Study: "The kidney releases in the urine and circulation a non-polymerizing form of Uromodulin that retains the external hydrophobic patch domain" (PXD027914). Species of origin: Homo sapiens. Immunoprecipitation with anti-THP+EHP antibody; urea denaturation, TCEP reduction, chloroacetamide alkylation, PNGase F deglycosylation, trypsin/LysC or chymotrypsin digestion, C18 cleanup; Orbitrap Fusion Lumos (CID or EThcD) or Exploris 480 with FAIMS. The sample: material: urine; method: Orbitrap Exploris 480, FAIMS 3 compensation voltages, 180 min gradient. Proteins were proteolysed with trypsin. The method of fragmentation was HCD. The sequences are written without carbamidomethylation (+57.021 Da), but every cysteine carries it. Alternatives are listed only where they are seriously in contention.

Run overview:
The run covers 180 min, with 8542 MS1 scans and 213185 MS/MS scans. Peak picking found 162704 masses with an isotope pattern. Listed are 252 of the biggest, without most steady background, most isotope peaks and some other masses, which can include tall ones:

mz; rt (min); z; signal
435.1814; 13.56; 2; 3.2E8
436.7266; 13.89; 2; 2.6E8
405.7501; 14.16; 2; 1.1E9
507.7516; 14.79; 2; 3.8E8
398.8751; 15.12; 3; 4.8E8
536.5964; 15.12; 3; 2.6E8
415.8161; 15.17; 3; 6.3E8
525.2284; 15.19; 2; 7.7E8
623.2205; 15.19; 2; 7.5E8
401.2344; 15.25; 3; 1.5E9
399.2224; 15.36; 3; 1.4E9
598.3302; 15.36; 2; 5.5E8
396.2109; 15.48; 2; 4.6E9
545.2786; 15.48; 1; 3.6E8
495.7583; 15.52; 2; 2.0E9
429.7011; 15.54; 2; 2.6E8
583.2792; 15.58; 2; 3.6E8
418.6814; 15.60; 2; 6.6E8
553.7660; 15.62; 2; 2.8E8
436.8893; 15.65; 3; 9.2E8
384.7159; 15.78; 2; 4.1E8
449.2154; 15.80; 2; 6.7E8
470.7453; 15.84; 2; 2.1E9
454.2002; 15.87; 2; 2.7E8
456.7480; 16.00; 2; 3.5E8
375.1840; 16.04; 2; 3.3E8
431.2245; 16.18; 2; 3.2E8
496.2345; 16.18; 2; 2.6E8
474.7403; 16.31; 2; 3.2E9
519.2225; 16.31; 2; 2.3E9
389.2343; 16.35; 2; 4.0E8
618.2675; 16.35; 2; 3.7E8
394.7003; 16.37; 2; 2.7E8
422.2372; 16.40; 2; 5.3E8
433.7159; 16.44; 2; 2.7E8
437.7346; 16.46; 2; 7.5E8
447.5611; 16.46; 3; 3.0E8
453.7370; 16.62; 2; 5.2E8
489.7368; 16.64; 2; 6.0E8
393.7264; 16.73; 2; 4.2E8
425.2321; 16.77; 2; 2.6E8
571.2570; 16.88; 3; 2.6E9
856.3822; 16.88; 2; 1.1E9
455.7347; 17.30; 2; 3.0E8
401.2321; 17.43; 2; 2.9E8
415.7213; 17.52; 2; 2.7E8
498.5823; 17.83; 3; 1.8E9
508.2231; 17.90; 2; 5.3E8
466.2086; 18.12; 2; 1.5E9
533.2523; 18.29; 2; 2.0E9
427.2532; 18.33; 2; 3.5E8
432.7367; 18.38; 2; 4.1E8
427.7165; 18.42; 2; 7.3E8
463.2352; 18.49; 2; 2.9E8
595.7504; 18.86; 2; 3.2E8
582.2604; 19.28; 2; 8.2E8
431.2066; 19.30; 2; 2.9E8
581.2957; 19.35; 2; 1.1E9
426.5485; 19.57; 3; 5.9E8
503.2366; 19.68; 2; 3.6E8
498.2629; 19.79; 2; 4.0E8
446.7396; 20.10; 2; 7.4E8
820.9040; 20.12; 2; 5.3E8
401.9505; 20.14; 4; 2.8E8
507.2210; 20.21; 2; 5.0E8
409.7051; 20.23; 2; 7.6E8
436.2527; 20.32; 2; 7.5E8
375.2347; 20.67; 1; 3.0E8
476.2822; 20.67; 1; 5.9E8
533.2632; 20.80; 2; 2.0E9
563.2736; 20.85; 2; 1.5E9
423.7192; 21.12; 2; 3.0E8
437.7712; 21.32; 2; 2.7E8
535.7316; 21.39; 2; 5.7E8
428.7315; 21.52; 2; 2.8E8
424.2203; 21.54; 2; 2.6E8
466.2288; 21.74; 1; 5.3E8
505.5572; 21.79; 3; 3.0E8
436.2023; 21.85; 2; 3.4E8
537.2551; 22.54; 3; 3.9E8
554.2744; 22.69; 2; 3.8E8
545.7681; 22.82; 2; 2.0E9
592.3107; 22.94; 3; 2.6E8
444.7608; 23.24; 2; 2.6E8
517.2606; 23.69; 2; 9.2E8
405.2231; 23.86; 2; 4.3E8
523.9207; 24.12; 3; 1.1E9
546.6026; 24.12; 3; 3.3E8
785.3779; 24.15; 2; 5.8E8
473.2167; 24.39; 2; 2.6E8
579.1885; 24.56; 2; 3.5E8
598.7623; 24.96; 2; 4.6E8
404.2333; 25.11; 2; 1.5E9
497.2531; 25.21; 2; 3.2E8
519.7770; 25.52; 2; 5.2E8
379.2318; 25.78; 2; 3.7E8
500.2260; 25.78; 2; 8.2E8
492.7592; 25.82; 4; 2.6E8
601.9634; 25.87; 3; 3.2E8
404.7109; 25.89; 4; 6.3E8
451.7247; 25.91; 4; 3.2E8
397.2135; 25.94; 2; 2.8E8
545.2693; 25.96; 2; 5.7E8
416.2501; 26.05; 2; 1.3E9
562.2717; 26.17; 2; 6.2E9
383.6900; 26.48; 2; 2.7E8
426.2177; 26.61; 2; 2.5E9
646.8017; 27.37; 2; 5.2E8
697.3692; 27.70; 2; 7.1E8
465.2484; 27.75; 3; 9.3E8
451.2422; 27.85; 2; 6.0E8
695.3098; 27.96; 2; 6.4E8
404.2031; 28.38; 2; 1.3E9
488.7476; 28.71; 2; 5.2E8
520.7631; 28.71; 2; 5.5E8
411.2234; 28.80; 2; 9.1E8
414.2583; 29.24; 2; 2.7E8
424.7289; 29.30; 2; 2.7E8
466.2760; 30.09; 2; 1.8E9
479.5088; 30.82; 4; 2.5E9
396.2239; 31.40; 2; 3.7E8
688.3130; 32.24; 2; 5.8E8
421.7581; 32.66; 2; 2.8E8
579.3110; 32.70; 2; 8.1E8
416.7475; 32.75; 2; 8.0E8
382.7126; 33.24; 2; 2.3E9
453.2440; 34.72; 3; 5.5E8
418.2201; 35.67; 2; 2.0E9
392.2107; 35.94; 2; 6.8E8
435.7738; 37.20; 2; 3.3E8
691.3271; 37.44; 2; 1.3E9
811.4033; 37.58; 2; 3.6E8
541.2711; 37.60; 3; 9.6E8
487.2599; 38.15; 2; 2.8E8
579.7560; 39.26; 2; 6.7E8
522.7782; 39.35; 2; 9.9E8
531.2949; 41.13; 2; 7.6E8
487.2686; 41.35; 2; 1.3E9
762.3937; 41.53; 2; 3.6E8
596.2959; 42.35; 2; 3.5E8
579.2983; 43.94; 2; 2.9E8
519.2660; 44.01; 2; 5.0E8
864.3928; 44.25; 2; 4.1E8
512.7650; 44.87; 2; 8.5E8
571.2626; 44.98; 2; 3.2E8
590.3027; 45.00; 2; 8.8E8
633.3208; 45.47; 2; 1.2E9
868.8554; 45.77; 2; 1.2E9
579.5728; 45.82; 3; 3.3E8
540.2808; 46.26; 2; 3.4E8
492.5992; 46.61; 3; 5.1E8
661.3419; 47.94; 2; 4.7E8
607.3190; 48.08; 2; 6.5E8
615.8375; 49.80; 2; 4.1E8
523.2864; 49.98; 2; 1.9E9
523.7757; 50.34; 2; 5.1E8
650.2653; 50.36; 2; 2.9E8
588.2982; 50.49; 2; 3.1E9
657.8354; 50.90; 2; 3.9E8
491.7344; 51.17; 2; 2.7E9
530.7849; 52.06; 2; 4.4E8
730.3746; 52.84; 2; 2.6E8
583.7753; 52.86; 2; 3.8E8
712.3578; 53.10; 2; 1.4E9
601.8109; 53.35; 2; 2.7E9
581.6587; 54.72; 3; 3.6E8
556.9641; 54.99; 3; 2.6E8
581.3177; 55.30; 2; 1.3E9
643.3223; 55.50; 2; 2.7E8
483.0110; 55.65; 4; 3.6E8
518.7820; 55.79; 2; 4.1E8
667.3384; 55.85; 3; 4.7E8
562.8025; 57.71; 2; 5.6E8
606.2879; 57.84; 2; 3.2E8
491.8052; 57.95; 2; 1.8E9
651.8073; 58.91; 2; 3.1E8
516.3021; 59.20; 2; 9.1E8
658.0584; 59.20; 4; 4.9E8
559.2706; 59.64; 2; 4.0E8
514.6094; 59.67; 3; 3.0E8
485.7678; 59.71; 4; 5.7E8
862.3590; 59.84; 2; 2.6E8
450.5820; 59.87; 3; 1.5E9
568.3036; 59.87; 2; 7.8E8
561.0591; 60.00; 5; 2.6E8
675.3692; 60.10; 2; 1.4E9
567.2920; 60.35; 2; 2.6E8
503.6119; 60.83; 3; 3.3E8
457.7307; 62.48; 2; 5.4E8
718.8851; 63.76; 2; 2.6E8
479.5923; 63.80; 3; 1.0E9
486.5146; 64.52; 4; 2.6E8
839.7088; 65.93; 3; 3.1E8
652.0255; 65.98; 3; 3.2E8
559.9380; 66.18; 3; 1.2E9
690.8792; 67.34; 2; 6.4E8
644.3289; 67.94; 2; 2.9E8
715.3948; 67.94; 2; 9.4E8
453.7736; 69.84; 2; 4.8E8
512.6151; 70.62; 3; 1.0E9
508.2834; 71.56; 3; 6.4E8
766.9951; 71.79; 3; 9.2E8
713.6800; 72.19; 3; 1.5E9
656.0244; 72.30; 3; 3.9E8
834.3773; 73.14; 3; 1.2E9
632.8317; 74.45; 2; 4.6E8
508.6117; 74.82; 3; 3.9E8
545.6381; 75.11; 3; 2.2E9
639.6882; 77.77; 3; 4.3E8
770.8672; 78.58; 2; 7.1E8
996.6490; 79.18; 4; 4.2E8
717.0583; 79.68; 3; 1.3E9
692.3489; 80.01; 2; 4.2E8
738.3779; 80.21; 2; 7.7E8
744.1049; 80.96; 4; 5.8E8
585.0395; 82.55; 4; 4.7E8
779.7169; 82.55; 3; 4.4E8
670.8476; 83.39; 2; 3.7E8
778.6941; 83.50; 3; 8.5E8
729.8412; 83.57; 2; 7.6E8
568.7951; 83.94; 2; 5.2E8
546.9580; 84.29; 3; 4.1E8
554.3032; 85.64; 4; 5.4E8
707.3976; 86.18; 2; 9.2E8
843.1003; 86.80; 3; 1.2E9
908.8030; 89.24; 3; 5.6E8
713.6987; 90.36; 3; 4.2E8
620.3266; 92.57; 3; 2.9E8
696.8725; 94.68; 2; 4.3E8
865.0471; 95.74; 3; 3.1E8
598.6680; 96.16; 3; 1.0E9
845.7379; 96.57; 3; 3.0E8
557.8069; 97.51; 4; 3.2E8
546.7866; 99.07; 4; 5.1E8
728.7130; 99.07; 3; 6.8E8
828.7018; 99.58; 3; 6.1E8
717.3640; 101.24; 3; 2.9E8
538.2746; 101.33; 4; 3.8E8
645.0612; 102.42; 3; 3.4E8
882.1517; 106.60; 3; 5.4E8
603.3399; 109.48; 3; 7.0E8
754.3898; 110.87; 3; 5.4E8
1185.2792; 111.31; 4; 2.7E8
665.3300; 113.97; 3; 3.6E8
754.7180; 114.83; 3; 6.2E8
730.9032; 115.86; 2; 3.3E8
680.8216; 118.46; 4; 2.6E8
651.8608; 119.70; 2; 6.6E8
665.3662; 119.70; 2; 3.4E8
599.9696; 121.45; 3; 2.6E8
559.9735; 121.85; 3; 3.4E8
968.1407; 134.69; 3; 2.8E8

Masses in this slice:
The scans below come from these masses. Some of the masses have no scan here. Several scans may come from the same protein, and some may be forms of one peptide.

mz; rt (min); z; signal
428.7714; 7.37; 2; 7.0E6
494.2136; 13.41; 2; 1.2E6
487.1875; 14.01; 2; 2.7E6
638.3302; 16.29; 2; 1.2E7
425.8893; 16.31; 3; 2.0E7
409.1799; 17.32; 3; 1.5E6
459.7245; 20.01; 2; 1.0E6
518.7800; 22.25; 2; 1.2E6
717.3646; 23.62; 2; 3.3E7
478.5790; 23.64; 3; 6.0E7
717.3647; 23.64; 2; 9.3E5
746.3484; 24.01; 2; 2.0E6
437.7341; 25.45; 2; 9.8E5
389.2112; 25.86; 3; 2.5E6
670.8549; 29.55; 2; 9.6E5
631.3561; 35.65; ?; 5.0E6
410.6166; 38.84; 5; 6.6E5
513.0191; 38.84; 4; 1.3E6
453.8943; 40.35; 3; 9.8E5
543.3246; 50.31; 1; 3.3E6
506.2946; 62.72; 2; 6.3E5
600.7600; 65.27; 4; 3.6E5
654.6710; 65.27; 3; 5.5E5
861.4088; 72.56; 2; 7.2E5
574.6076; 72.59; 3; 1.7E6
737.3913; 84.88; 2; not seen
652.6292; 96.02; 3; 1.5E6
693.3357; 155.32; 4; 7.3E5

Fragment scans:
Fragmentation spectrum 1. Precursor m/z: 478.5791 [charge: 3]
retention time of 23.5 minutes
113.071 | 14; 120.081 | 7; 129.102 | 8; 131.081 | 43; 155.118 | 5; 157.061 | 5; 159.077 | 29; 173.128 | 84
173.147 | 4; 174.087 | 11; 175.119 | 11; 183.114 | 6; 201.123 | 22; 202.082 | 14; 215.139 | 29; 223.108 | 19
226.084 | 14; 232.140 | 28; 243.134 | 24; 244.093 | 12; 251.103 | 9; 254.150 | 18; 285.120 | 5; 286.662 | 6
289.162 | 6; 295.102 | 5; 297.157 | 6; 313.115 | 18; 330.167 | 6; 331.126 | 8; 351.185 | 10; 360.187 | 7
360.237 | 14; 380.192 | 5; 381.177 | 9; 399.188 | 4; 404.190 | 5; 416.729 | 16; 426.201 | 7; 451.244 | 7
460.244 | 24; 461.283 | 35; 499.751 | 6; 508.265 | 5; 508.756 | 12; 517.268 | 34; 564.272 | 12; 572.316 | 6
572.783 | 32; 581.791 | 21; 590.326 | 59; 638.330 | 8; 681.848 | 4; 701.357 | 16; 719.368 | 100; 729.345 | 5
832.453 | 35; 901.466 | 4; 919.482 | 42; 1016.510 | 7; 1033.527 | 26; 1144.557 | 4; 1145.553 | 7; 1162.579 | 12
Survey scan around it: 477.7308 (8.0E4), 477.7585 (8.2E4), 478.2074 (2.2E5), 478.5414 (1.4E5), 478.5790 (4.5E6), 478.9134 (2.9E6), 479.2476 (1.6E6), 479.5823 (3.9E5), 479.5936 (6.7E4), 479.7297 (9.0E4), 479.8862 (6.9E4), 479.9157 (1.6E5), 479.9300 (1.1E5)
Peaks accounted for:
y1: 175.119
y2: 232.140
y3: 360.237
y4: 461.283
y5: 590.326
y6: 719.368
y6^2: 360.187
y7: 832.453
y7^2: 416.729
y8: 919.482
y8^2: 460.244
y9: 1033.527
y9^2: 517.268
y10: 1162.579
y10^2: 581.791
y11^2: 638.330
y12^2: 681.848
b2: 159.077
y5-H2O: 572.316
y5-H2O^2: 286.662
y6-H2O: 701.357
y6-H2O^2: 351.185
y8-H2O: 901.466
y8-H2O^2: 451.244
y9-NH3: 1016.510
y9-H2O^2: 508.265
y9-NH3^2: 508.756
y10-H2O: 1144.557
y10-NH3: 1145.553
y10-H2O^2: 572.783
b3-H2O: 254.150
a2: 131.081
internal-SL-CO: 173.128
internal-NS-CO: 174.087
internal-SL-H2O: 183.114
internal-SL: 201.123
internal-NS: 202.082
internal-LE-CO: 215.139
internal-EN-H2O: 226.084
internal-LE: 243.134
internal-EN: 244.093
internal-ENS-H2O: 313.115
internal-SLE: 330.167
internal-ENS: 331.126
Potential peptides:
1. ASLENSLEETKGR (confident, 99%)
Source protein: Keratin, type I cytoskeletal 14 (KRT14, P02533) (or a close relative), a common contaminant

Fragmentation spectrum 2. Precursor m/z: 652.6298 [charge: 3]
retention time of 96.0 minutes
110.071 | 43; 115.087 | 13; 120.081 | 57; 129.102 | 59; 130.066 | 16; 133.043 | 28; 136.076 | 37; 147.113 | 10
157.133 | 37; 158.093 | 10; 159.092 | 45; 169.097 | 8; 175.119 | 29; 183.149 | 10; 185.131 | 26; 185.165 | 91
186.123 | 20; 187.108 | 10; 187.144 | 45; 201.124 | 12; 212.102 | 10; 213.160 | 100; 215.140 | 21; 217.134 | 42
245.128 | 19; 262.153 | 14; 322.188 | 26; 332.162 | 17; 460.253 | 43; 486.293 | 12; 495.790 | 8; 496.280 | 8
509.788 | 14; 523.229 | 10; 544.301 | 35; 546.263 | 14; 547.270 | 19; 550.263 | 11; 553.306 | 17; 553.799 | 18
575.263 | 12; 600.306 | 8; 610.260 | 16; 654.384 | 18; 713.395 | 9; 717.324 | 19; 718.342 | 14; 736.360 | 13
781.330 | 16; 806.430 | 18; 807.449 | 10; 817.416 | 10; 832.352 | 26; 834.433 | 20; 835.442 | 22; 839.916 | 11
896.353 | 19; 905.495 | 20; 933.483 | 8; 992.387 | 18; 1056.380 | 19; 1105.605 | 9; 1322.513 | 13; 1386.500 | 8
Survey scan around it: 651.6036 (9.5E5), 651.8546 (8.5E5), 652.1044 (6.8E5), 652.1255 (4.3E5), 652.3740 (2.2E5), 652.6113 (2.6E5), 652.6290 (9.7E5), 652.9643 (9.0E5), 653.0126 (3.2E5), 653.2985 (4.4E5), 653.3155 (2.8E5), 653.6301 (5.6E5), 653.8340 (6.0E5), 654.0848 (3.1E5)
Peaks accounted for:
y1: 175.119
y2: 262.153
y4: 523.229
y5: 610.260
y7: 781.330
y8: 896.353
y9: 1056.380
y12: 1386.500
b2: 213.160
y1-NH3: 158.093
y2-NH3: 245.128
y5-CH4SO: 546.263
y7-CH4SO: 717.324
y8-CH4SO: 832.352
y9-CH4SO: 992.387
y12-CH4SO: 1322.513
a2: 185.165
internal-PFS: 332.162
internal-PFSGW: 575.263
immonium F: 120.081
immonium C(cam): 133.043
immonium W: 159.092
Potential peptides:
1. VIIPFSGWCDGNSNM(ox)SR (confident, 99%)
Source protein: Plakophilin-1 (PKP1, Q13835)

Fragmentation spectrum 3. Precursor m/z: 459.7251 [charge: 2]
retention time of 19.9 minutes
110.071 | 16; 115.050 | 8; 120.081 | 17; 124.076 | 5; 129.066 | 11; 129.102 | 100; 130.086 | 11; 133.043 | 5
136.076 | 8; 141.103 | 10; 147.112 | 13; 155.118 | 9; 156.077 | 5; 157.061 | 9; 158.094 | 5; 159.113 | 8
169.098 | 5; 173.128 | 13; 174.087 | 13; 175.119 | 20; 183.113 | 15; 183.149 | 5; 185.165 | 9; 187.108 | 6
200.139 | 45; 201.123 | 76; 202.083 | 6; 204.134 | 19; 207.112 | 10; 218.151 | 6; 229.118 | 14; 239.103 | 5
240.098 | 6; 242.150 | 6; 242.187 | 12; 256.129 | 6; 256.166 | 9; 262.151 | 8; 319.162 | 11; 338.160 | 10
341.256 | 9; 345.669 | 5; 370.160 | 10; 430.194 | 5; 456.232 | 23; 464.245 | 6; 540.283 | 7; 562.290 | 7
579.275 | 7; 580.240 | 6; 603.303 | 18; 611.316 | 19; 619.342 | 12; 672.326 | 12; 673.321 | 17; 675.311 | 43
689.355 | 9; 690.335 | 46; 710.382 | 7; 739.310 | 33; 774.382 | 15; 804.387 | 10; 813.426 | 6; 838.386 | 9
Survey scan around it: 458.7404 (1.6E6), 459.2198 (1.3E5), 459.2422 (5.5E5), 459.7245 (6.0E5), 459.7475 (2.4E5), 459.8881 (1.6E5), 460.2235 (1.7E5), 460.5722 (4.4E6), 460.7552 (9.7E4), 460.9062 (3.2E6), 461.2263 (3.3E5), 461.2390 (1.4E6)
Peaks accounted for:
y1: 175.119
y2: 262.151
y4: 456.232
y5: 603.303
y6: 690.335
y6^2: 345.669
b2: 229.118
y1-NH3: 158.094
y6-H2O: 672.326
a2: 201.123
immonium H: 110.071
immonium F: 120.081
Potential peptides:
1. DLSFGHSR (confident, 98%)
Source protein: Plakophilin-1 (PKP1, Q13835)

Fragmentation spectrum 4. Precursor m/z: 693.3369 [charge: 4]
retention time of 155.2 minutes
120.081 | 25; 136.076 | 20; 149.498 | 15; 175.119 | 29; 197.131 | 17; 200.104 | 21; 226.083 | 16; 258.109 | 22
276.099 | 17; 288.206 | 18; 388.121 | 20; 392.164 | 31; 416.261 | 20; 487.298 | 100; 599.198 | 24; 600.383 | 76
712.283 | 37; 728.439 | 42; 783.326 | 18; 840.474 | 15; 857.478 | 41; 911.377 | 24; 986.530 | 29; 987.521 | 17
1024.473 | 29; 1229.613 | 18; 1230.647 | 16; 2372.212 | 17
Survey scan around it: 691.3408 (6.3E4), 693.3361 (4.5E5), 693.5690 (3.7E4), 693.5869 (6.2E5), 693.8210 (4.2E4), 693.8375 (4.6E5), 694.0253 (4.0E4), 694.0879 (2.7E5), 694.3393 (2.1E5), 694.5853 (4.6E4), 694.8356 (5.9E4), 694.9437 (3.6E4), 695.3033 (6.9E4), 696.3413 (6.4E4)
Peaks accounted for:
y1: 175.119
y2: 288.206
y3: 416.261
y4: 487.298
y5: 600.383
y6: 728.439
y7: 857.478
y8: 986.530
b4: 599.198
b5: 712.283
b6: 783.326
b7: 911.377
b8: 1024.473
y7-NH3: 840.474
internal-AQ: 200.104
internal-QE: 258.109
immonium Y: 136.076
Potential peptides:
1. YCM(ox)QLAQIQEM(ox)IGSVEEQLAQLR (confident, 99%)
Source protein: Keratin, type I cytoskeletal 14 (KRT14, P02533) (or a close relative), a common contaminant

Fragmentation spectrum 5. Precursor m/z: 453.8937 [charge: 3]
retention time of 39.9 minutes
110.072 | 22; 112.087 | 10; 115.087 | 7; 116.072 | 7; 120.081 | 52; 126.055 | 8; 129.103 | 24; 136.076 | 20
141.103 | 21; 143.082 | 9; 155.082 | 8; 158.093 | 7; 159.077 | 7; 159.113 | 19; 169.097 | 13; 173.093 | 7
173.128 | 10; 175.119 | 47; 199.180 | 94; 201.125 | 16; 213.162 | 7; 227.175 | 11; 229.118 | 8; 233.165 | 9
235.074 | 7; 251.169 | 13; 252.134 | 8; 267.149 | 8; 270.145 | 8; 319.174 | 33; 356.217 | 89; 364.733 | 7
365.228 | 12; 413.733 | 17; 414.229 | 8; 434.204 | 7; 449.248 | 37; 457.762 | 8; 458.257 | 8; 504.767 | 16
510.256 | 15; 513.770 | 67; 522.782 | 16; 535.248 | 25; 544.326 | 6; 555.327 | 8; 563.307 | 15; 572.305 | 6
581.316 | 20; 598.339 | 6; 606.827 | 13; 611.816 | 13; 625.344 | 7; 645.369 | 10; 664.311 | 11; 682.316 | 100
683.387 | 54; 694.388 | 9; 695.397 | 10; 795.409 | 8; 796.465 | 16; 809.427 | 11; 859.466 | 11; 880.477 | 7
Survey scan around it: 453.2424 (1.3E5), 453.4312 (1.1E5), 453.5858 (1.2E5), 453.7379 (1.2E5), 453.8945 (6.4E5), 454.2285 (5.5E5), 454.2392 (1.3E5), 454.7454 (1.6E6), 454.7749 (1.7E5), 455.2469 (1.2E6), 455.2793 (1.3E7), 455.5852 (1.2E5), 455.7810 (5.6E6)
Peaks accounted for: -
Potential peptides: no peptide assigned

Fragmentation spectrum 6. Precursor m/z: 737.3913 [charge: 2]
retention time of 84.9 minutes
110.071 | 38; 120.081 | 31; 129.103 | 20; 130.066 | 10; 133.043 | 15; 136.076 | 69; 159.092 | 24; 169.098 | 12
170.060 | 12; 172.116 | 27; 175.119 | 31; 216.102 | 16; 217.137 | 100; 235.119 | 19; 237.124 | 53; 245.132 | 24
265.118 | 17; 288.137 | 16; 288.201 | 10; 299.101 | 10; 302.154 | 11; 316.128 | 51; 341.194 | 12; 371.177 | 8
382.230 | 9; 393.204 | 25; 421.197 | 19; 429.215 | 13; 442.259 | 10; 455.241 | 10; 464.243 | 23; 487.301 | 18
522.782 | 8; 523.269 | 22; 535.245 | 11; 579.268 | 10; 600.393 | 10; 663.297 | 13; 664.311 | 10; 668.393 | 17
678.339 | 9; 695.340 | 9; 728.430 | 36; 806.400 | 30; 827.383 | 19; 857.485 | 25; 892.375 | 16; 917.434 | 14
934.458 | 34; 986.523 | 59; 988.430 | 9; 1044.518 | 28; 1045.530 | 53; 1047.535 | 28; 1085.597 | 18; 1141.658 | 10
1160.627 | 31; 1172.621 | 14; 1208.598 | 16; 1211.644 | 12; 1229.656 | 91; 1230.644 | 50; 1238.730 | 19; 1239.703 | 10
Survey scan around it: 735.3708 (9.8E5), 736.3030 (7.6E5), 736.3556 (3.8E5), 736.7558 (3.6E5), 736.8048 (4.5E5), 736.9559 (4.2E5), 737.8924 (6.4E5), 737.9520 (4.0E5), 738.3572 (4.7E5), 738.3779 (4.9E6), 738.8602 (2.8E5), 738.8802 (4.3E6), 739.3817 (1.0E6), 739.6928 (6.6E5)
Compared with scan 4, the neutral mass is about 1296.55 Da lighter. Shared peaks include scan 4's y1, y2, y4, y5, y6, y7 and y8.
Peaks accounted for:
y1: 175.119
y2: 288.201
y4: 487.301
y5: 600.393
y6: 728.430
y7: 857.485
y8: 986.523
y9: 1085.597
y10: 1172.621
y11: 1229.656
b2: 245.132
b3: 302.154
y11-H2O: 1211.644
b4-H2O: 371.177
a2: 217.137
Potential peptides:
1. MIGSVEEQLAQLR (confident, 99%)
Source protein: Keratin, type I cytoskeletal 14 (KRT14, P02533) (or a close relative), a common contaminant

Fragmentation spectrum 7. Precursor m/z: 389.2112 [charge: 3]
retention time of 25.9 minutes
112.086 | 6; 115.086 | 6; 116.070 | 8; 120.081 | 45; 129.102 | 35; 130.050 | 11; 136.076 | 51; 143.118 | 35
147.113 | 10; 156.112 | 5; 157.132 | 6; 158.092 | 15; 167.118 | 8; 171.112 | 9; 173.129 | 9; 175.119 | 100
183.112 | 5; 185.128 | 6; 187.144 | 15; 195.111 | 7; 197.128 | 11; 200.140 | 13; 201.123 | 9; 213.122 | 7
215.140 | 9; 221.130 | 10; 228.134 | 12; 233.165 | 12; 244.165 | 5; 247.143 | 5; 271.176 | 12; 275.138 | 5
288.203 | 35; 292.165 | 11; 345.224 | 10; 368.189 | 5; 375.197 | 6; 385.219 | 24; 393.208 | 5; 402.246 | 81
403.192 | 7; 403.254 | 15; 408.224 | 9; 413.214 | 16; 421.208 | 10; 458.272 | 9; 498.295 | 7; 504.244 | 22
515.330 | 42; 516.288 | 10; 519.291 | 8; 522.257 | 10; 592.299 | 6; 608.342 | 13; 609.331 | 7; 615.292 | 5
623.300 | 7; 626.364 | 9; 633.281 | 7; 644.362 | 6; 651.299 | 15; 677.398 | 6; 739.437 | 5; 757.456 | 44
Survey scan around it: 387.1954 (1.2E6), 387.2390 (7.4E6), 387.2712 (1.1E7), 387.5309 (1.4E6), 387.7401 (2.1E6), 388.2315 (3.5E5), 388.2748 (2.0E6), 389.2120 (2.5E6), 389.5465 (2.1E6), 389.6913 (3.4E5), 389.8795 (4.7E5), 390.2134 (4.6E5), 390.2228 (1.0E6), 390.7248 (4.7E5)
Peaks accounted for:
y1: 175.119
y2: 288.203
y3: 402.246
y4: 515.330
b2: 292.165
b3: 421.208
b4: 522.257
b5: 651.299
y1-NH3: 158.092
y2-NH3: 271.176
y3-NH3: 385.219
y5-H2O: 626.364
b2-NH3: 275.138
b4-H2O: 504.244
b5-H2O: 633.281
a3: 393.208
a5: 623.300
internal-LN-CO: 200.140
internal-LN: 228.134
immonium R-NH3: 112.086
immonium Y: 136.076
Potential peptides:
1. KYETELNLR (confident, 99%)
Source protein: Keratin, type I cytoskeletal 14 (KRT14, P02533) (or a close relative), a common contaminant

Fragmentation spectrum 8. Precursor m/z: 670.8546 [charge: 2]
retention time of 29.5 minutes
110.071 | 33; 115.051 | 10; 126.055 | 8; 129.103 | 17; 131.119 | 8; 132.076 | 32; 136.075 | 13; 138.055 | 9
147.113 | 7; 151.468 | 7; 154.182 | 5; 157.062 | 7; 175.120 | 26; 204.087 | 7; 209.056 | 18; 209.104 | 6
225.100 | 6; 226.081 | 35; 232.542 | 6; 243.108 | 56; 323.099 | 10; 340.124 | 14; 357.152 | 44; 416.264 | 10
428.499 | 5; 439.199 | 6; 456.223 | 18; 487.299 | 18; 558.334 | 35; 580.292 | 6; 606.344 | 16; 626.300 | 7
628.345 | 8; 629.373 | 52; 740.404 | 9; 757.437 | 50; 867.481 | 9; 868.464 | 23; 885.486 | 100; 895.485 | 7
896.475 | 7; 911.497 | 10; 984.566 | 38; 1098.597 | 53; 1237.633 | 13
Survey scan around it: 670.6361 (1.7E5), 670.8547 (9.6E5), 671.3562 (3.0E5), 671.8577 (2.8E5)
Peaks accounted for:
y1: 175.120
y4: 416.264
y5: 487.299
y6: 558.334
y7: 629.373
y8: 757.437
y9: 885.486
y10: 984.566
y11: 1098.597
b2: 243.108
b3: 357.152
b4: 456.223
y8-NH3: 740.404
y9-NH3: 868.464
b2-H2O: 225.100
b2-NH3: 226.081
b3-NH3: 340.124
b4-NH3: 439.199
Potential peptides:
1. NQNVQQAAAGALR (confident, 99%)
Source protein: Plakophilin-1 (PKP1, Q13835)

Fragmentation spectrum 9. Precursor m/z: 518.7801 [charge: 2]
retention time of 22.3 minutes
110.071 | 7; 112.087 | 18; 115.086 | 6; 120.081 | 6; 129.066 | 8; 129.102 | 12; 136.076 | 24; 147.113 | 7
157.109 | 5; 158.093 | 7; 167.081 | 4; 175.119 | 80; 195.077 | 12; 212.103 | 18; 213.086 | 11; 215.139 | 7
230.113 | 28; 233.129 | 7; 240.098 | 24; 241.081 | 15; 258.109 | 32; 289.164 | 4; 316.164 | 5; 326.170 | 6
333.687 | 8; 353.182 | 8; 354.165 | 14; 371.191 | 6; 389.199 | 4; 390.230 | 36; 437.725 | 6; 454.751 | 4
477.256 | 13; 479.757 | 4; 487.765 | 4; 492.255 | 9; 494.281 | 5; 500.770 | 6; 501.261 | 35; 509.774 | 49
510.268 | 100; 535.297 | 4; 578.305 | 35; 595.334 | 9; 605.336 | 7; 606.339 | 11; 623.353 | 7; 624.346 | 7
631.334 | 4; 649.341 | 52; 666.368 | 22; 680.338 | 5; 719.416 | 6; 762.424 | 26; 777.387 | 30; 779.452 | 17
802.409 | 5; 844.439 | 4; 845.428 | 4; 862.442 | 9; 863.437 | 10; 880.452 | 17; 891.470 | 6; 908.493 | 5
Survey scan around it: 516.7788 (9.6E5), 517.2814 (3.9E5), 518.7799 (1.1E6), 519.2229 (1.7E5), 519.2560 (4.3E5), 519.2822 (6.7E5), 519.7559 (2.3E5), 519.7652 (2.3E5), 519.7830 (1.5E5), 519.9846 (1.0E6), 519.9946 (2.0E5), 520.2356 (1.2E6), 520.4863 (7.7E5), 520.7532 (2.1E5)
Peaks accounted for:
y1: 175.119
y3: 494.281
y4: 595.334
y5: 666.368
y5^2: 333.687
y6: 779.452
y6^2: 390.230
y7: 908.493
y7^2: 454.751
b2: 258.109
b3: 371.191
b7: 862.442
y1-H2O: 157.109
y1-NH3: 158.093
y3-NH3: 477.256
y4-NH3: 578.305
y4-H2O^2: 289.164
y5-NH3: 649.341
y6-NH3: 762.424
y7-NH3: 891.470
b2-H2O: 240.098
b2-NH3: 241.081
b3-H2O: 353.182
b3-NH3: 354.165
b7-H2O: 844.439
a2: 230.113
precursor-H2O^2: 509.774
precursor-NH3^2: 510.268
internal-ATYR: 492.255
immonium R-NH3: 112.087
immonium Y: 136.076
Potential peptides:
1. QEIATYRR (confident, 99%)
Source protein: Keratin, type I cytoskeletal 14 (KRT14, P02533) (or a close relative), a common contaminant

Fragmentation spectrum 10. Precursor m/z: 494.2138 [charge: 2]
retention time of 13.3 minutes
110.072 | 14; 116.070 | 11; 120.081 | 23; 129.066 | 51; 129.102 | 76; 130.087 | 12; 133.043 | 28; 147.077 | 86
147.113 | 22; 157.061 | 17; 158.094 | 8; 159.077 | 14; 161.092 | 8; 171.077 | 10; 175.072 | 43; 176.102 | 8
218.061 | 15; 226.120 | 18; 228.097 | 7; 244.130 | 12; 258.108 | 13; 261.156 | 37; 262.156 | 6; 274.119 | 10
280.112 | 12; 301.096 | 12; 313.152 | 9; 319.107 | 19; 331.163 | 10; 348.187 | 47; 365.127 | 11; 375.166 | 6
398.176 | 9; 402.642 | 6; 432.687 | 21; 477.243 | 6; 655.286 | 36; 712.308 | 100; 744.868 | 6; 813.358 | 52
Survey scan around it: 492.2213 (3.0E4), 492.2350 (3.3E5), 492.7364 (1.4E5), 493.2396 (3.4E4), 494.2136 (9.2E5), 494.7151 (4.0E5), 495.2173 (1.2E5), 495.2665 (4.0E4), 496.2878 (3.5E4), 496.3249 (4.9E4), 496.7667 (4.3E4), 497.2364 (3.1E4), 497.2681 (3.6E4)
Peaks accounted for:
y1: 147.113
y2: 261.156
y3: 348.187
y5: 655.286
y6: 712.308
y7: 813.358
b2: 175.072
y1-H2O: 129.102
y1-NH3: 130.087
y2-NH3: 244.130
y3-NH3: 331.163
y4-H2O: 477.243
y7-H2O^2: 398.176
b2-H2O: 157.061
b3-H2O: 258.108
a2: 147.077
internal-TG: 159.077
internal-GC: 218.061
internal-TGC-H2O: 301.096
internal-TGC: 319.107
internal-GCF: 365.127
immonium F: 120.081
immonium C(cam): 133.043
Potential peptides:
1. SSTGCFSNK (confident, 99%)
Source protein: Plakophilin-1 (PKP1, Q13835)

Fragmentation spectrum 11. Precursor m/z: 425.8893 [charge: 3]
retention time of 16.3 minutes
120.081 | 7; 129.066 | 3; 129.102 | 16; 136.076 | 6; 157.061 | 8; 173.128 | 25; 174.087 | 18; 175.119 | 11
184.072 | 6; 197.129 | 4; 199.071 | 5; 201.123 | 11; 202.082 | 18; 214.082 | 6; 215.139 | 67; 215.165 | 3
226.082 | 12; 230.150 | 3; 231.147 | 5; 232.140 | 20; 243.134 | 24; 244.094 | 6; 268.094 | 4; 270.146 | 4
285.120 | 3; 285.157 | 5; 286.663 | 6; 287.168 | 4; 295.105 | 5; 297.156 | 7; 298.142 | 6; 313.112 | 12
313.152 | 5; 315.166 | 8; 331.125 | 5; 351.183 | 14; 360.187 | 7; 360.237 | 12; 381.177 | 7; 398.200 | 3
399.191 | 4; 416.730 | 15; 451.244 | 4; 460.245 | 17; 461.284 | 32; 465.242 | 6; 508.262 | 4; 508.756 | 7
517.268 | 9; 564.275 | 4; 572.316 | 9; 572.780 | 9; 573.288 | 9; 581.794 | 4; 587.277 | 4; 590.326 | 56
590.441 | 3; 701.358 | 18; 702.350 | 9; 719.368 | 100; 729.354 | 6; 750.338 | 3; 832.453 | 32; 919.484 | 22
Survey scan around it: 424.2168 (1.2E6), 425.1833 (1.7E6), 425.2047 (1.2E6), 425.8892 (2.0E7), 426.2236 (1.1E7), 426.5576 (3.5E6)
Against scan 1, the neutral mass is about 158.07 Da lighter. Shared peaks include that scan's y6, y6^2, y7, y7^2, y8, y8^2, y9^2 and y10^2.
Peaks accounted for:
y1: 175.119
y2: 232.140
y3: 360.237
y4: 461.284
y4^2: 231.147
y5: 590.326
y6: 719.368
y6^2: 360.187
y7: 832.453
y7^2: 416.730
y8: 919.484
y8^2: 460.245
y9^2: 517.268
y10^2: 581.794
b2: 243.134
y5-H2O: 572.316
y5-H2O^2: 286.663
y6-H2O: 701.358
y6-H2O^2: 351.183
y8-H2O^2: 451.244
y9-H2O^2: 508.262
y9-NH3^2: 508.756
y10-H2O^2: 572.780
a2: 215.139
internal-SL-CO: 173.128
internal-NS-CO: 174.087
internal-NS-H2O: 184.072
internal-SL: 201.123
internal-NS: 202.082
internal-EN-H2O: 226.082
internal-TK: 230.150
internal-EN: 244.094
internal-NSL-H2O: 297.156
internal-ENS-H2O: 313.112
internal-NSL: 315.166
internal-ENS: 331.125
Potential peptides:
1. LENSLEETKGR (confident, 99%)
Source protein: Keratin, type I cytoskeletal 14 (KRT14, P02533) (or a close relative), a common contaminant

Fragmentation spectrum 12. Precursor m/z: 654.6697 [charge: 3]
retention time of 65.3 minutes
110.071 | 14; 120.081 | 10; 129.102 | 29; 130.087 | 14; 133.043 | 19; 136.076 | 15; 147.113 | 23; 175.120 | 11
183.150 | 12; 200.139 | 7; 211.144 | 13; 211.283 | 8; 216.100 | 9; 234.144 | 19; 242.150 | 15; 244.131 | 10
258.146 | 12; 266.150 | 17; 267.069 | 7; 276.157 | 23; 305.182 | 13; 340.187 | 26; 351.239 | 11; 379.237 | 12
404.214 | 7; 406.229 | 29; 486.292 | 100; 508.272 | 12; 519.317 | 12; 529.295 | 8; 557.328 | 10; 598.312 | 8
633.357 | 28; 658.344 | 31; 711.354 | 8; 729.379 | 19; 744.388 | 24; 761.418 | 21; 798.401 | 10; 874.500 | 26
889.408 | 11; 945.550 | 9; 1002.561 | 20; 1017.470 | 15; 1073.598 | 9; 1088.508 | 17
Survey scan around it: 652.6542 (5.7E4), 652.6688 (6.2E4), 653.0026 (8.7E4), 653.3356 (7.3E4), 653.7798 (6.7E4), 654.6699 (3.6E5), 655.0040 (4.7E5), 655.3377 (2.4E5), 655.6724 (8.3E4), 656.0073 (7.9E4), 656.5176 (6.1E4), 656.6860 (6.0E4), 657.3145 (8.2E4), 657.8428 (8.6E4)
Peaks accounted for:
y1: 147.113
y2: 234.144
y3: 305.182
y4: 406.229
y5: 519.317
y6: 633.357
y7: 761.418
y8: 874.500
y9: 945.550
y10: 1002.561
y11: 1073.598
b2: 244.131
b5: 529.295
b6: 658.344
b7: 729.379
b8: 889.408
b10: 1017.470
b11: 1088.508
y1-H2O: 129.102
y1-NH3: 130.087
y7-NH3: 744.388
internal-LQ: 242.150
immonium C(cam): 133.043
Potential peptides:
1. KDATLEACAGALQNLTASK (confident, 99%)
Source protein: Plakophilin-1 (PKP1, Q13835)

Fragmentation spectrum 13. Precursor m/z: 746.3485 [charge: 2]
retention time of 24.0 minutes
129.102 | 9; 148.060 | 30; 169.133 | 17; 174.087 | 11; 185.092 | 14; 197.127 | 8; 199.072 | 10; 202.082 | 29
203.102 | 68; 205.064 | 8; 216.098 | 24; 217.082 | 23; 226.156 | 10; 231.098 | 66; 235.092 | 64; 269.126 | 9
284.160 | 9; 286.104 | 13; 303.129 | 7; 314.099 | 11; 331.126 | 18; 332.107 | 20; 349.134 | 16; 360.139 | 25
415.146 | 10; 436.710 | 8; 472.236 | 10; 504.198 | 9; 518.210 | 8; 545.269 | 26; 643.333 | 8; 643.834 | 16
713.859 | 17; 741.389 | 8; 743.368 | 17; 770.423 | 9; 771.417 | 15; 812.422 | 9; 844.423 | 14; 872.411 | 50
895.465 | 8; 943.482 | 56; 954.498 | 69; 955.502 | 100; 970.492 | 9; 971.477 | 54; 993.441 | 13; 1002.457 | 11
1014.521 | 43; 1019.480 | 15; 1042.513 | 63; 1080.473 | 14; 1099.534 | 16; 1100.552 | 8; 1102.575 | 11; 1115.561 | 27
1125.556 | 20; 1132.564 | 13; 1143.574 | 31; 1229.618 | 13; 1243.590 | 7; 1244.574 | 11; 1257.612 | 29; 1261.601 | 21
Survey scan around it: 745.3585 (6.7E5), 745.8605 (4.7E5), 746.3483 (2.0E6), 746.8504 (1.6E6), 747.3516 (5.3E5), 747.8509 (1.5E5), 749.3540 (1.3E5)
Peaks accounted for:
y1: 148.060
y2: 235.092
y3: 349.134
y9: 1019.480
y10: 1132.564
y11: 1261.601
b2: 231.098
b3: 360.139
b6: 743.368
b7: 872.411
b7^2: 436.710
b8: 971.477
b9: 1042.513
b10: 1143.574
b11: 1257.612
y2-H2O: 217.082
y3-H2O: 331.126
y3-NH3: 332.107
y5-NH3: 504.198
y9-NH3: 1002.457
y11-H2O: 1243.590
y11-NH3: 1244.574
b10-H2O: 1125.556
a2: 203.102
a8: 943.482
a9: 1014.521
a11: 1229.618
internal-NS-CO: 174.087
internal-NS: 202.082
internal-TN: 216.098
internal-TNS: 303.129
Potential peptides:
1. TEELNREVATNSE (confident, 99%)
Source protein: Keratin, type I cytoskeletal 14 (KRT14, P02533) (or a close relative), a common contaminant

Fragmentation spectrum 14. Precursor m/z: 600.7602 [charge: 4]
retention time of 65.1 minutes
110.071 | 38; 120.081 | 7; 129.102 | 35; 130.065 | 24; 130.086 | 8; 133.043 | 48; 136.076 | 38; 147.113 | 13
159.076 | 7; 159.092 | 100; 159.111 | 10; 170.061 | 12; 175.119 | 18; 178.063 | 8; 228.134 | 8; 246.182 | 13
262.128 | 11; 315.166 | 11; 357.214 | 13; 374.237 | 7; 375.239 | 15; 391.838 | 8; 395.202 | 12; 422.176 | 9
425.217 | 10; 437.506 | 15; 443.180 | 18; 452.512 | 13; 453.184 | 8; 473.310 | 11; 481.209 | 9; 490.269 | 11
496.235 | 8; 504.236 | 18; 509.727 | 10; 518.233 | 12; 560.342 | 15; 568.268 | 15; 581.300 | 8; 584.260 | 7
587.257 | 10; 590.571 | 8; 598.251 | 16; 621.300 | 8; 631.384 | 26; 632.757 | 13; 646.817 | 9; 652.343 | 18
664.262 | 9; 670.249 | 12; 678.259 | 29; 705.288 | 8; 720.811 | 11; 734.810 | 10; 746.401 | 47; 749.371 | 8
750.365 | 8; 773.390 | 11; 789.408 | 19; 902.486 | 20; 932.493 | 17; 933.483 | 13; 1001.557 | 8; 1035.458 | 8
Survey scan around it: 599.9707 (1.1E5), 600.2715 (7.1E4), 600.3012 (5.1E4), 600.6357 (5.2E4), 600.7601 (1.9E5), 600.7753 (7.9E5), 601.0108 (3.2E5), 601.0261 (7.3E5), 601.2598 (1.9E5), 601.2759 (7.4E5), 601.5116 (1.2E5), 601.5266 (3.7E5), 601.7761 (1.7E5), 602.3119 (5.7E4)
Peaks accounted for:
y1: 175.119
y3: 425.217
y5: 652.343
y6: 789.408
y6^2: 395.202
y7: 902.486
y8: 1001.557
y9^2: 581.300
y10^2: 646.817
b6: 705.288
a1: 133.043
internal-NLS: 315.166
internal-MCVL: 504.236
immonium H: 110.071
immonium Y: 136.076
Potential peptides:
1. CDDKSVENCMCVLHNLSYR (confident, 99%)
Source protein: Plakophilin-1 (PKP1, Q13835)
Apparently also in the isolation window: KACAHWSGHCCLWDASVQVK, 4+, precursor 600.77. Ions: y1 147.113, y2 246.182, y4 473.310, y5 560.342, b5 568.268, b9 1035.458

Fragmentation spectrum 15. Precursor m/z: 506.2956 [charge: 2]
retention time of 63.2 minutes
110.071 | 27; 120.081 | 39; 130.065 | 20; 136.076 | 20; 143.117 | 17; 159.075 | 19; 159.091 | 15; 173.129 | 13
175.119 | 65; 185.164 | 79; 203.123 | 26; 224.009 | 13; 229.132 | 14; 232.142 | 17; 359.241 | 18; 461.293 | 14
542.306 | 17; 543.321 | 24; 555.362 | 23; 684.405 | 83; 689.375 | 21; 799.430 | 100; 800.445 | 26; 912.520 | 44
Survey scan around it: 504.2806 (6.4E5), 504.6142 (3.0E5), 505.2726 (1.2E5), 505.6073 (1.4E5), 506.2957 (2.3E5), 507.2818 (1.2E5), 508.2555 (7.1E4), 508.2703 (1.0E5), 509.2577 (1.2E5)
Peaks accounted for:
y1: 175.119
y3: 359.241
y5: 555.362
y6: 684.405
y7: 799.430
y8: 912.520
y2-NH3: 229.132
a2: 185.164
Potential peptides:
1. VLDELT(-h2o)LAR (fairly confident, 85%)
2. another sequence or form (doubtful, 15%)
Source protein: Keratin, type I cytoskeletal 14 (KRT14, P02533) (or a close relative), a common contaminant

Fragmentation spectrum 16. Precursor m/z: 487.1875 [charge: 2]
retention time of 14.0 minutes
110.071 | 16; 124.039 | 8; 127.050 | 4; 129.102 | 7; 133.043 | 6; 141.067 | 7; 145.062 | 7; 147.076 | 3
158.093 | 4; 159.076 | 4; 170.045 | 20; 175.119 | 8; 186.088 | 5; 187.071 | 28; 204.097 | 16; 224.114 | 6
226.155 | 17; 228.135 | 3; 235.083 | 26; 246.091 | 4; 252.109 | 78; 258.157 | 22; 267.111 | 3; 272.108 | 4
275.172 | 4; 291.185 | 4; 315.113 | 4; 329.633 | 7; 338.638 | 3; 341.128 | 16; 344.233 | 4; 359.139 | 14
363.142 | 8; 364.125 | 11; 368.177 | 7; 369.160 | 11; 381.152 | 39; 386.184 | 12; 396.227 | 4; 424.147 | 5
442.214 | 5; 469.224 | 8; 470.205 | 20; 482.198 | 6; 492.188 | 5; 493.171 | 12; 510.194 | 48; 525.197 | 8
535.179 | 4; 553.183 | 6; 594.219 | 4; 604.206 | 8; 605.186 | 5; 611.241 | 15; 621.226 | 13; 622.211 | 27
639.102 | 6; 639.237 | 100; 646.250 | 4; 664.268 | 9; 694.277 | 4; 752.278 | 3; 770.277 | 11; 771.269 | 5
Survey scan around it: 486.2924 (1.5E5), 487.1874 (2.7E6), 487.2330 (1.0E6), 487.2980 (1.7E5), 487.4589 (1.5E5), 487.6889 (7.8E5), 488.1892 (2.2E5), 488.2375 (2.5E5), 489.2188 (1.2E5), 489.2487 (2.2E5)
Peaks accounted for:
y2: 204.097
b2: 252.109
b3: 381.152
b4: 510.194
b5: 639.237
b6: 770.277
y2-H2O: 186.088
y2-NH3: 187.071
b2-NH3: 235.083
b3-H2O: 363.142
b3-NH3: 364.125
b4-H2O: 492.188
b4-NH3: 493.171
b5-H2O: 621.226
b5-NH3: 622.211
a2: 224.114
a4: 482.198
a5: 611.241
internal-MN: 246.091
internal-HE: 267.111
internal-HEEE: 525.197
immonium H: 110.071
Potential peptides:
1. NHEEEMNA (confident, 98%)
Source protein: Keratin, type I cytoskeletal 14 (KRT14, P02533) (or a close relative), a common contaminant

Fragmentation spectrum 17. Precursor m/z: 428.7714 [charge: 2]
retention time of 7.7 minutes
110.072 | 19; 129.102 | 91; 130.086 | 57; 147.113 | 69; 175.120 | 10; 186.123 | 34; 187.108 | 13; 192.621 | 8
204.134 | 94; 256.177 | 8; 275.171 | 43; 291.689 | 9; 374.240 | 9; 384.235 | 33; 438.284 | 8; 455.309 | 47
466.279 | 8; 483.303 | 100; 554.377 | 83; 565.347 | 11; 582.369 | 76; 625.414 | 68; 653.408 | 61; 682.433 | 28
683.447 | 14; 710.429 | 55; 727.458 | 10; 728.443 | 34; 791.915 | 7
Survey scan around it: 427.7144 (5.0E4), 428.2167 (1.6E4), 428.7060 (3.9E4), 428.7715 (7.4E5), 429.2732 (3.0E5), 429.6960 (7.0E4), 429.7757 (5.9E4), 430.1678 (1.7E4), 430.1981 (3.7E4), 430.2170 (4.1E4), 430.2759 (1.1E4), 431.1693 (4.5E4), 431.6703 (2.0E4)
Peaks accounted for:
y1: 147.113
y2: 275.171
y3: 374.240
y6: 728.443
b4: 483.303
b5: 582.369
b5^2: 291.689
b6: 710.429
y1-H2O: 129.102
y1-NH3: 130.086
b4-NH3: 466.279
b5-NH3: 565.347
a4: 455.309
a5: 554.377
a6: 682.433
Potential peptides:
1. KTRPVQK (tentative, 60%)
2. another sequence or form (tentative, 40%)
Source protein: Isoform 5 of Blood group Rh(D) polypeptide (RHD, Q02161-5) (or a close relative), if the peptide is right

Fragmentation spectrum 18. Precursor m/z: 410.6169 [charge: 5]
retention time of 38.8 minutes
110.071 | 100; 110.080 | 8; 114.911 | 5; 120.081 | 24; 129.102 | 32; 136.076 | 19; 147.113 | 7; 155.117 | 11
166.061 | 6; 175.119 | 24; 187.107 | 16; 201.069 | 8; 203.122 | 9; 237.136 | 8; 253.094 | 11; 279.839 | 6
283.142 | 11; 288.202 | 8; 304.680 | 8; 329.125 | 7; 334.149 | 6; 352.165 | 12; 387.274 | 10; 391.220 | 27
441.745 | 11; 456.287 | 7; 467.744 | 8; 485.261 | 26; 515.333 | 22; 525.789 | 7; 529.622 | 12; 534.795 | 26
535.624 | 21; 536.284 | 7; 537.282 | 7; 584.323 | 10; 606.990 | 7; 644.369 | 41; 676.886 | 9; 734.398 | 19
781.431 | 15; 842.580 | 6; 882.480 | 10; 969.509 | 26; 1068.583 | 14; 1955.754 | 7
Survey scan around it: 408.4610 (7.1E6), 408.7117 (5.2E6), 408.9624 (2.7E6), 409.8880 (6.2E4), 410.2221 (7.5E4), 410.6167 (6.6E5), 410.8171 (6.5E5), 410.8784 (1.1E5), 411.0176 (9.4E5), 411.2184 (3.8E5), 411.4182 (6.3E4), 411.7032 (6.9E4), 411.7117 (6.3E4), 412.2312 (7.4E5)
Peaks accounted for:
y1: 175.119
y2: 288.202
y3: 387.274
y4: 515.333
y5: 644.369
y6: 781.431
y6^2: 391.220
y7: 882.480
y7^2: 441.745
y8: 969.509
y8^2: 485.261
y9: 1068.583
y9^2: 534.795
y10^2: 584.323
y12^2: 676.886
y13^2: 734.398
y14^3: 535.624
y16^3: 606.990
y9-H2O^2: 525.789
a2: 203.122
internal-VS: 187.107
internal-VH: 237.136
internal-HD: 253.094
internal-DVH: 352.165
immonium H: 110.071
Potential peptides:
1. VMDVHDGKVVSTHEQVLR (confident, 99%)
Source protein: Keratin, type I cytoskeletal 14 (KRT14, P02533) (or a close relative), a common contaminant

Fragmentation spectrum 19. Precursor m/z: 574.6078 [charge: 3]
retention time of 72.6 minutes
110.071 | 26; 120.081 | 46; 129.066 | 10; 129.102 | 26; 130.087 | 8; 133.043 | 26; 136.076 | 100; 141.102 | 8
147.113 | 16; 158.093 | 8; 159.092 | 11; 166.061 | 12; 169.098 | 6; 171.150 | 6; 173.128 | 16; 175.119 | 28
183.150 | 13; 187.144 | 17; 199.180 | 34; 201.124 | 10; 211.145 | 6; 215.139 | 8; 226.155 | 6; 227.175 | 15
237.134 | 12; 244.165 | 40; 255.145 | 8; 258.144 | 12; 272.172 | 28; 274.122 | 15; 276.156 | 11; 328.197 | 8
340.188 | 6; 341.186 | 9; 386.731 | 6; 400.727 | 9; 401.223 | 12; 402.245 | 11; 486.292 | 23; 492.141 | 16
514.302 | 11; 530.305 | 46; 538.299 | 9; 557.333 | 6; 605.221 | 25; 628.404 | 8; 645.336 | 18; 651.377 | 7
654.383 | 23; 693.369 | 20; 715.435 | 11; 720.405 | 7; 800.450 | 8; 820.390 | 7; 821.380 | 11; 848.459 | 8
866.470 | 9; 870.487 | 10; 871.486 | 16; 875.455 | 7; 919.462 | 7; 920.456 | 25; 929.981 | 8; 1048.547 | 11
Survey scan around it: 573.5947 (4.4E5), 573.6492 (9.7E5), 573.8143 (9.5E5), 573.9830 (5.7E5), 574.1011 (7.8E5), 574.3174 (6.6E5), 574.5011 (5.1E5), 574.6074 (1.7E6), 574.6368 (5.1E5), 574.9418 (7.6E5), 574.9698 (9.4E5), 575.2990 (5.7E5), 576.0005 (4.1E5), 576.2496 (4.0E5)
Peaks accounted for:
y1: 147.113
y2: 244.165
y6: 628.404
y7: 715.435
y8: 875.455
b2: 274.122
b5: 605.221
y1-H2O: 129.102
y1-NH3: 130.087
y2-H2O: 226.155
immonium C(cam): 133.043
Potential peptides:
1. ICSEDIECSGLTIPK (fairly confident, 90%)
Source protein: Plakophilin-1 (PKP1, Q13835)

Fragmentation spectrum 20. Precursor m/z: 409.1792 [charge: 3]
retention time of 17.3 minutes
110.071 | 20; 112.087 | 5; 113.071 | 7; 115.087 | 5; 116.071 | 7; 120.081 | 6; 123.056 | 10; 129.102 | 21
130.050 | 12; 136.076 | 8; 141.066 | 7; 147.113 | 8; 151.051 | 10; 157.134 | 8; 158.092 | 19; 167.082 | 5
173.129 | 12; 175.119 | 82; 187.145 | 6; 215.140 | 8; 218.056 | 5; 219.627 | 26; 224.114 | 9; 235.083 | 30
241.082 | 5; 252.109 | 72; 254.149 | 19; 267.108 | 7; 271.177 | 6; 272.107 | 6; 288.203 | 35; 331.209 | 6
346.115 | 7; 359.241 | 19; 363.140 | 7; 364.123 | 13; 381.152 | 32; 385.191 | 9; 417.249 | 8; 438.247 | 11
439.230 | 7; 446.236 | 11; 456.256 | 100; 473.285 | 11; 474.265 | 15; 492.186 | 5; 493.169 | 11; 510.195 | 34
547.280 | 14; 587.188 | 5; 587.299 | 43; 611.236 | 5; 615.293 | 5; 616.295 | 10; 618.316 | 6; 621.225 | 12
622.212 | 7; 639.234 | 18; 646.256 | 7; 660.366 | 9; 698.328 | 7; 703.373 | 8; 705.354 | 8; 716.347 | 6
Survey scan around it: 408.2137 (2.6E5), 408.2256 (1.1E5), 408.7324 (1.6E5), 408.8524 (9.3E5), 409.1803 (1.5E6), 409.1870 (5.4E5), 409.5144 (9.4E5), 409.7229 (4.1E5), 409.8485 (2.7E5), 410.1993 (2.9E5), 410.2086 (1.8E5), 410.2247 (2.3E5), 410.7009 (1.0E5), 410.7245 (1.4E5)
Against scan 16, the neutral mass is about 252.16 Da heavier. Recurring here: that scan's b2, b3, b4 and b5. Moved by the same mass: that scan's y2 to 456.256 (y4 here).
Peaks accounted for:
y1: 175.119
y2: 288.203
y3: 359.241
y4: 456.256
y5: 587.299
b2: 252.109
b3: 381.152
b4: 510.195
b5: 639.234
y1-NH3: 158.092
y2-NH3: 271.177
y4-H2O: 438.247
y4-NH3: 439.230
y6-H2O: 698.328
b2-NH3: 235.083
b3-H2O: 363.140
b3-NH3: 364.123
b4-H2O: 492.186
b4-NH3: 493.169
b5-H2O: 621.225
b5-NH3: 622.212
a2: 224.114
internal-HE: 267.108
immonium H: 110.071
immonium R-NH3: 112.087
Potential peptides:
1. NHEEEMN(-nh3)ALR (leaning, 75%)
2. another sequence or form (doubtful, 25%)
Source protein: Keratin, type I cytoskeletal 14 (KRT14, P02533) (or a close relative), a common contaminant, if the peptide is right

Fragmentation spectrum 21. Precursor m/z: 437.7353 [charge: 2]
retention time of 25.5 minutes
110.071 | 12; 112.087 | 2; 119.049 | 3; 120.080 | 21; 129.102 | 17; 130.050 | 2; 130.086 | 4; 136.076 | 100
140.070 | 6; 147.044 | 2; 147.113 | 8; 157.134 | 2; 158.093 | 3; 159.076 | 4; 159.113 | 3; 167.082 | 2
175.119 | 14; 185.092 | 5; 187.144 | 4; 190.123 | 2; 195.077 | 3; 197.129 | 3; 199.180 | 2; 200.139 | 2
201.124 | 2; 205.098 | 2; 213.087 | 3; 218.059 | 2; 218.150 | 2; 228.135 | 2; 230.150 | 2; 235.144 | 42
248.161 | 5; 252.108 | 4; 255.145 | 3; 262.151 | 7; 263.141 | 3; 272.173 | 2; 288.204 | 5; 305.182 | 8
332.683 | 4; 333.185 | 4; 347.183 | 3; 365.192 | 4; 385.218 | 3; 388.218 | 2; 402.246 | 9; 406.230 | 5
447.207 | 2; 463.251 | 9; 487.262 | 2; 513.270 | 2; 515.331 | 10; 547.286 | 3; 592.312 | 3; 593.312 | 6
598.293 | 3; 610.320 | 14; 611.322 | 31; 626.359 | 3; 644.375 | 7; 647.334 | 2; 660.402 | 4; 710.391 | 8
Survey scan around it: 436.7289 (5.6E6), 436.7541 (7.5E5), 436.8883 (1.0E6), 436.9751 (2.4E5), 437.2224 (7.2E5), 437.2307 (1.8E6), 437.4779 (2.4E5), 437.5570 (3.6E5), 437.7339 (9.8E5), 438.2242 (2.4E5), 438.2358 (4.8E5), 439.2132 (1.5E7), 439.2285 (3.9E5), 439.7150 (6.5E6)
Against scan 7, this peptide measures about 291.16 Da lighter. Shared peaks include that scan's y1, y2, y3 and y4.
Peaks accounted for:
y1: 175.119
y2: 288.204
y3: 402.246
y4: 515.331
y5: 644.375
y1-NH3: 158.093
y3-NH3: 385.218
y5-H2O: 626.359
b2-H2O: 213.087
immonium R-NH3: 112.087
Potential peptides:
1. ETELNLR (fairly confident, 90%)
Source protein: Keratin, type I cytoskeletal 14 (KRT14, P02533) (or a close relative), a common contaminant

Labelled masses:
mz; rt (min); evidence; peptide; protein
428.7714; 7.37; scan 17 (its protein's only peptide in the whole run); KTRPVQK (uncertain); RHD (or a close relative), if the peptide is right (rests on one peptide)
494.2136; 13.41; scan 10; SSTGCFSNK; PKP1
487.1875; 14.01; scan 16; NHEEEMNA; KRT14 (or a close relative), a contaminant
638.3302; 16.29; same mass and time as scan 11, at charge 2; LENSLEETKGR; KRT14 (or a close relative), a contaminant
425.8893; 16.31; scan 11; LENSLEETKGR; KRT14 (or a close relative), a contaminant
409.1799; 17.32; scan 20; NHEEEMN(-nh3)ALR (uncertain); KRT14 (or a close relative), a contaminant, if the peptide is right
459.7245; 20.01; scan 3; DLSFGHSR; PKP1
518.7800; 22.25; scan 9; QEIATYRR; KRT14 (or a close relative), a contaminant
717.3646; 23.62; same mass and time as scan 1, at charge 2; ASLENSLEETKGR; KRT14 (or a close relative), a contaminant
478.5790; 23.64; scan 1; ASLENSLEETKGR; KRT14 (or a close relative), a contaminant
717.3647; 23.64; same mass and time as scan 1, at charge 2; ASLENSLEETKGR; KRT14 (or a close relative), a contaminant
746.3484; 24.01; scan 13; TEELNREVATNSE; KRT14 (or a close relative), a contaminant
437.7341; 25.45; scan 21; ETELNLR; KRT14 (or a close relative), a contaminant
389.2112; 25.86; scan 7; KYETELNLR; KRT14 (or a close relative), a contaminant
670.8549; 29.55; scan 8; NQNVQQAAAGALR; PKP1
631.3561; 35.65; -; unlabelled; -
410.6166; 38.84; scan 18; VMDVHDGKVVSTHEQVLR; KRT14 (or a close relative), a contaminant
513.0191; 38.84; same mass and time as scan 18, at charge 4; VMDVHDGKVVSTHEQVLR; KRT14 (or a close relative), a contaminant
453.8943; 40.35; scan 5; unlabelled; -
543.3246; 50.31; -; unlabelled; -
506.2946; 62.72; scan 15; VLDELT(-h2o)LAR; KRT14 (or a close relative), a contaminant
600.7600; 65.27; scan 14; CDDKSVENCMCVLHNLSYR; PKP1
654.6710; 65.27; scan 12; KDATLEACAGALQNLTASK; PKP1
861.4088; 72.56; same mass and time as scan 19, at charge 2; ICSEDIECSGLTIPK; PKP1
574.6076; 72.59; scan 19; ICSEDIECSGLTIPK; PKP1
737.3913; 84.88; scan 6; MIGSVEEQLAQLR; KRT14 (or a close relative), a contaminant
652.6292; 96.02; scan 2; VIIPFSGWCDGNSNM(ox)SR; PKP1
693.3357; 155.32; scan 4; YCM(ox)QLAQIQEM(ox)IGSVEEQLAQLR; KRT14 (or a close relative), a contaminant

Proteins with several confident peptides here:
- Scans 1, 4, 6, 7, 9, 11, 13, 15, 16, 18 and 21: 11 peptides of Keratin, type I cytoskeletal 14 (KRT14, P02533), a common contaminant. These scans cover residues 203-211, 224-232, 252-259, 310-322, 353-388, 410-417 and 452-469 of its 472 residues. 6 of the peptides could also come from a close relative. Scan 20 may belong here too.
- Scans 2, 3, 8, 10, 12, 14 and 19: 7 peptides of Plakophilin-1 (PKP1, Q13835). These scans cover residues 223-230, 235-249, 300-312, 379-395, 467-485, 509-517 and 561-579 of its 747 residues.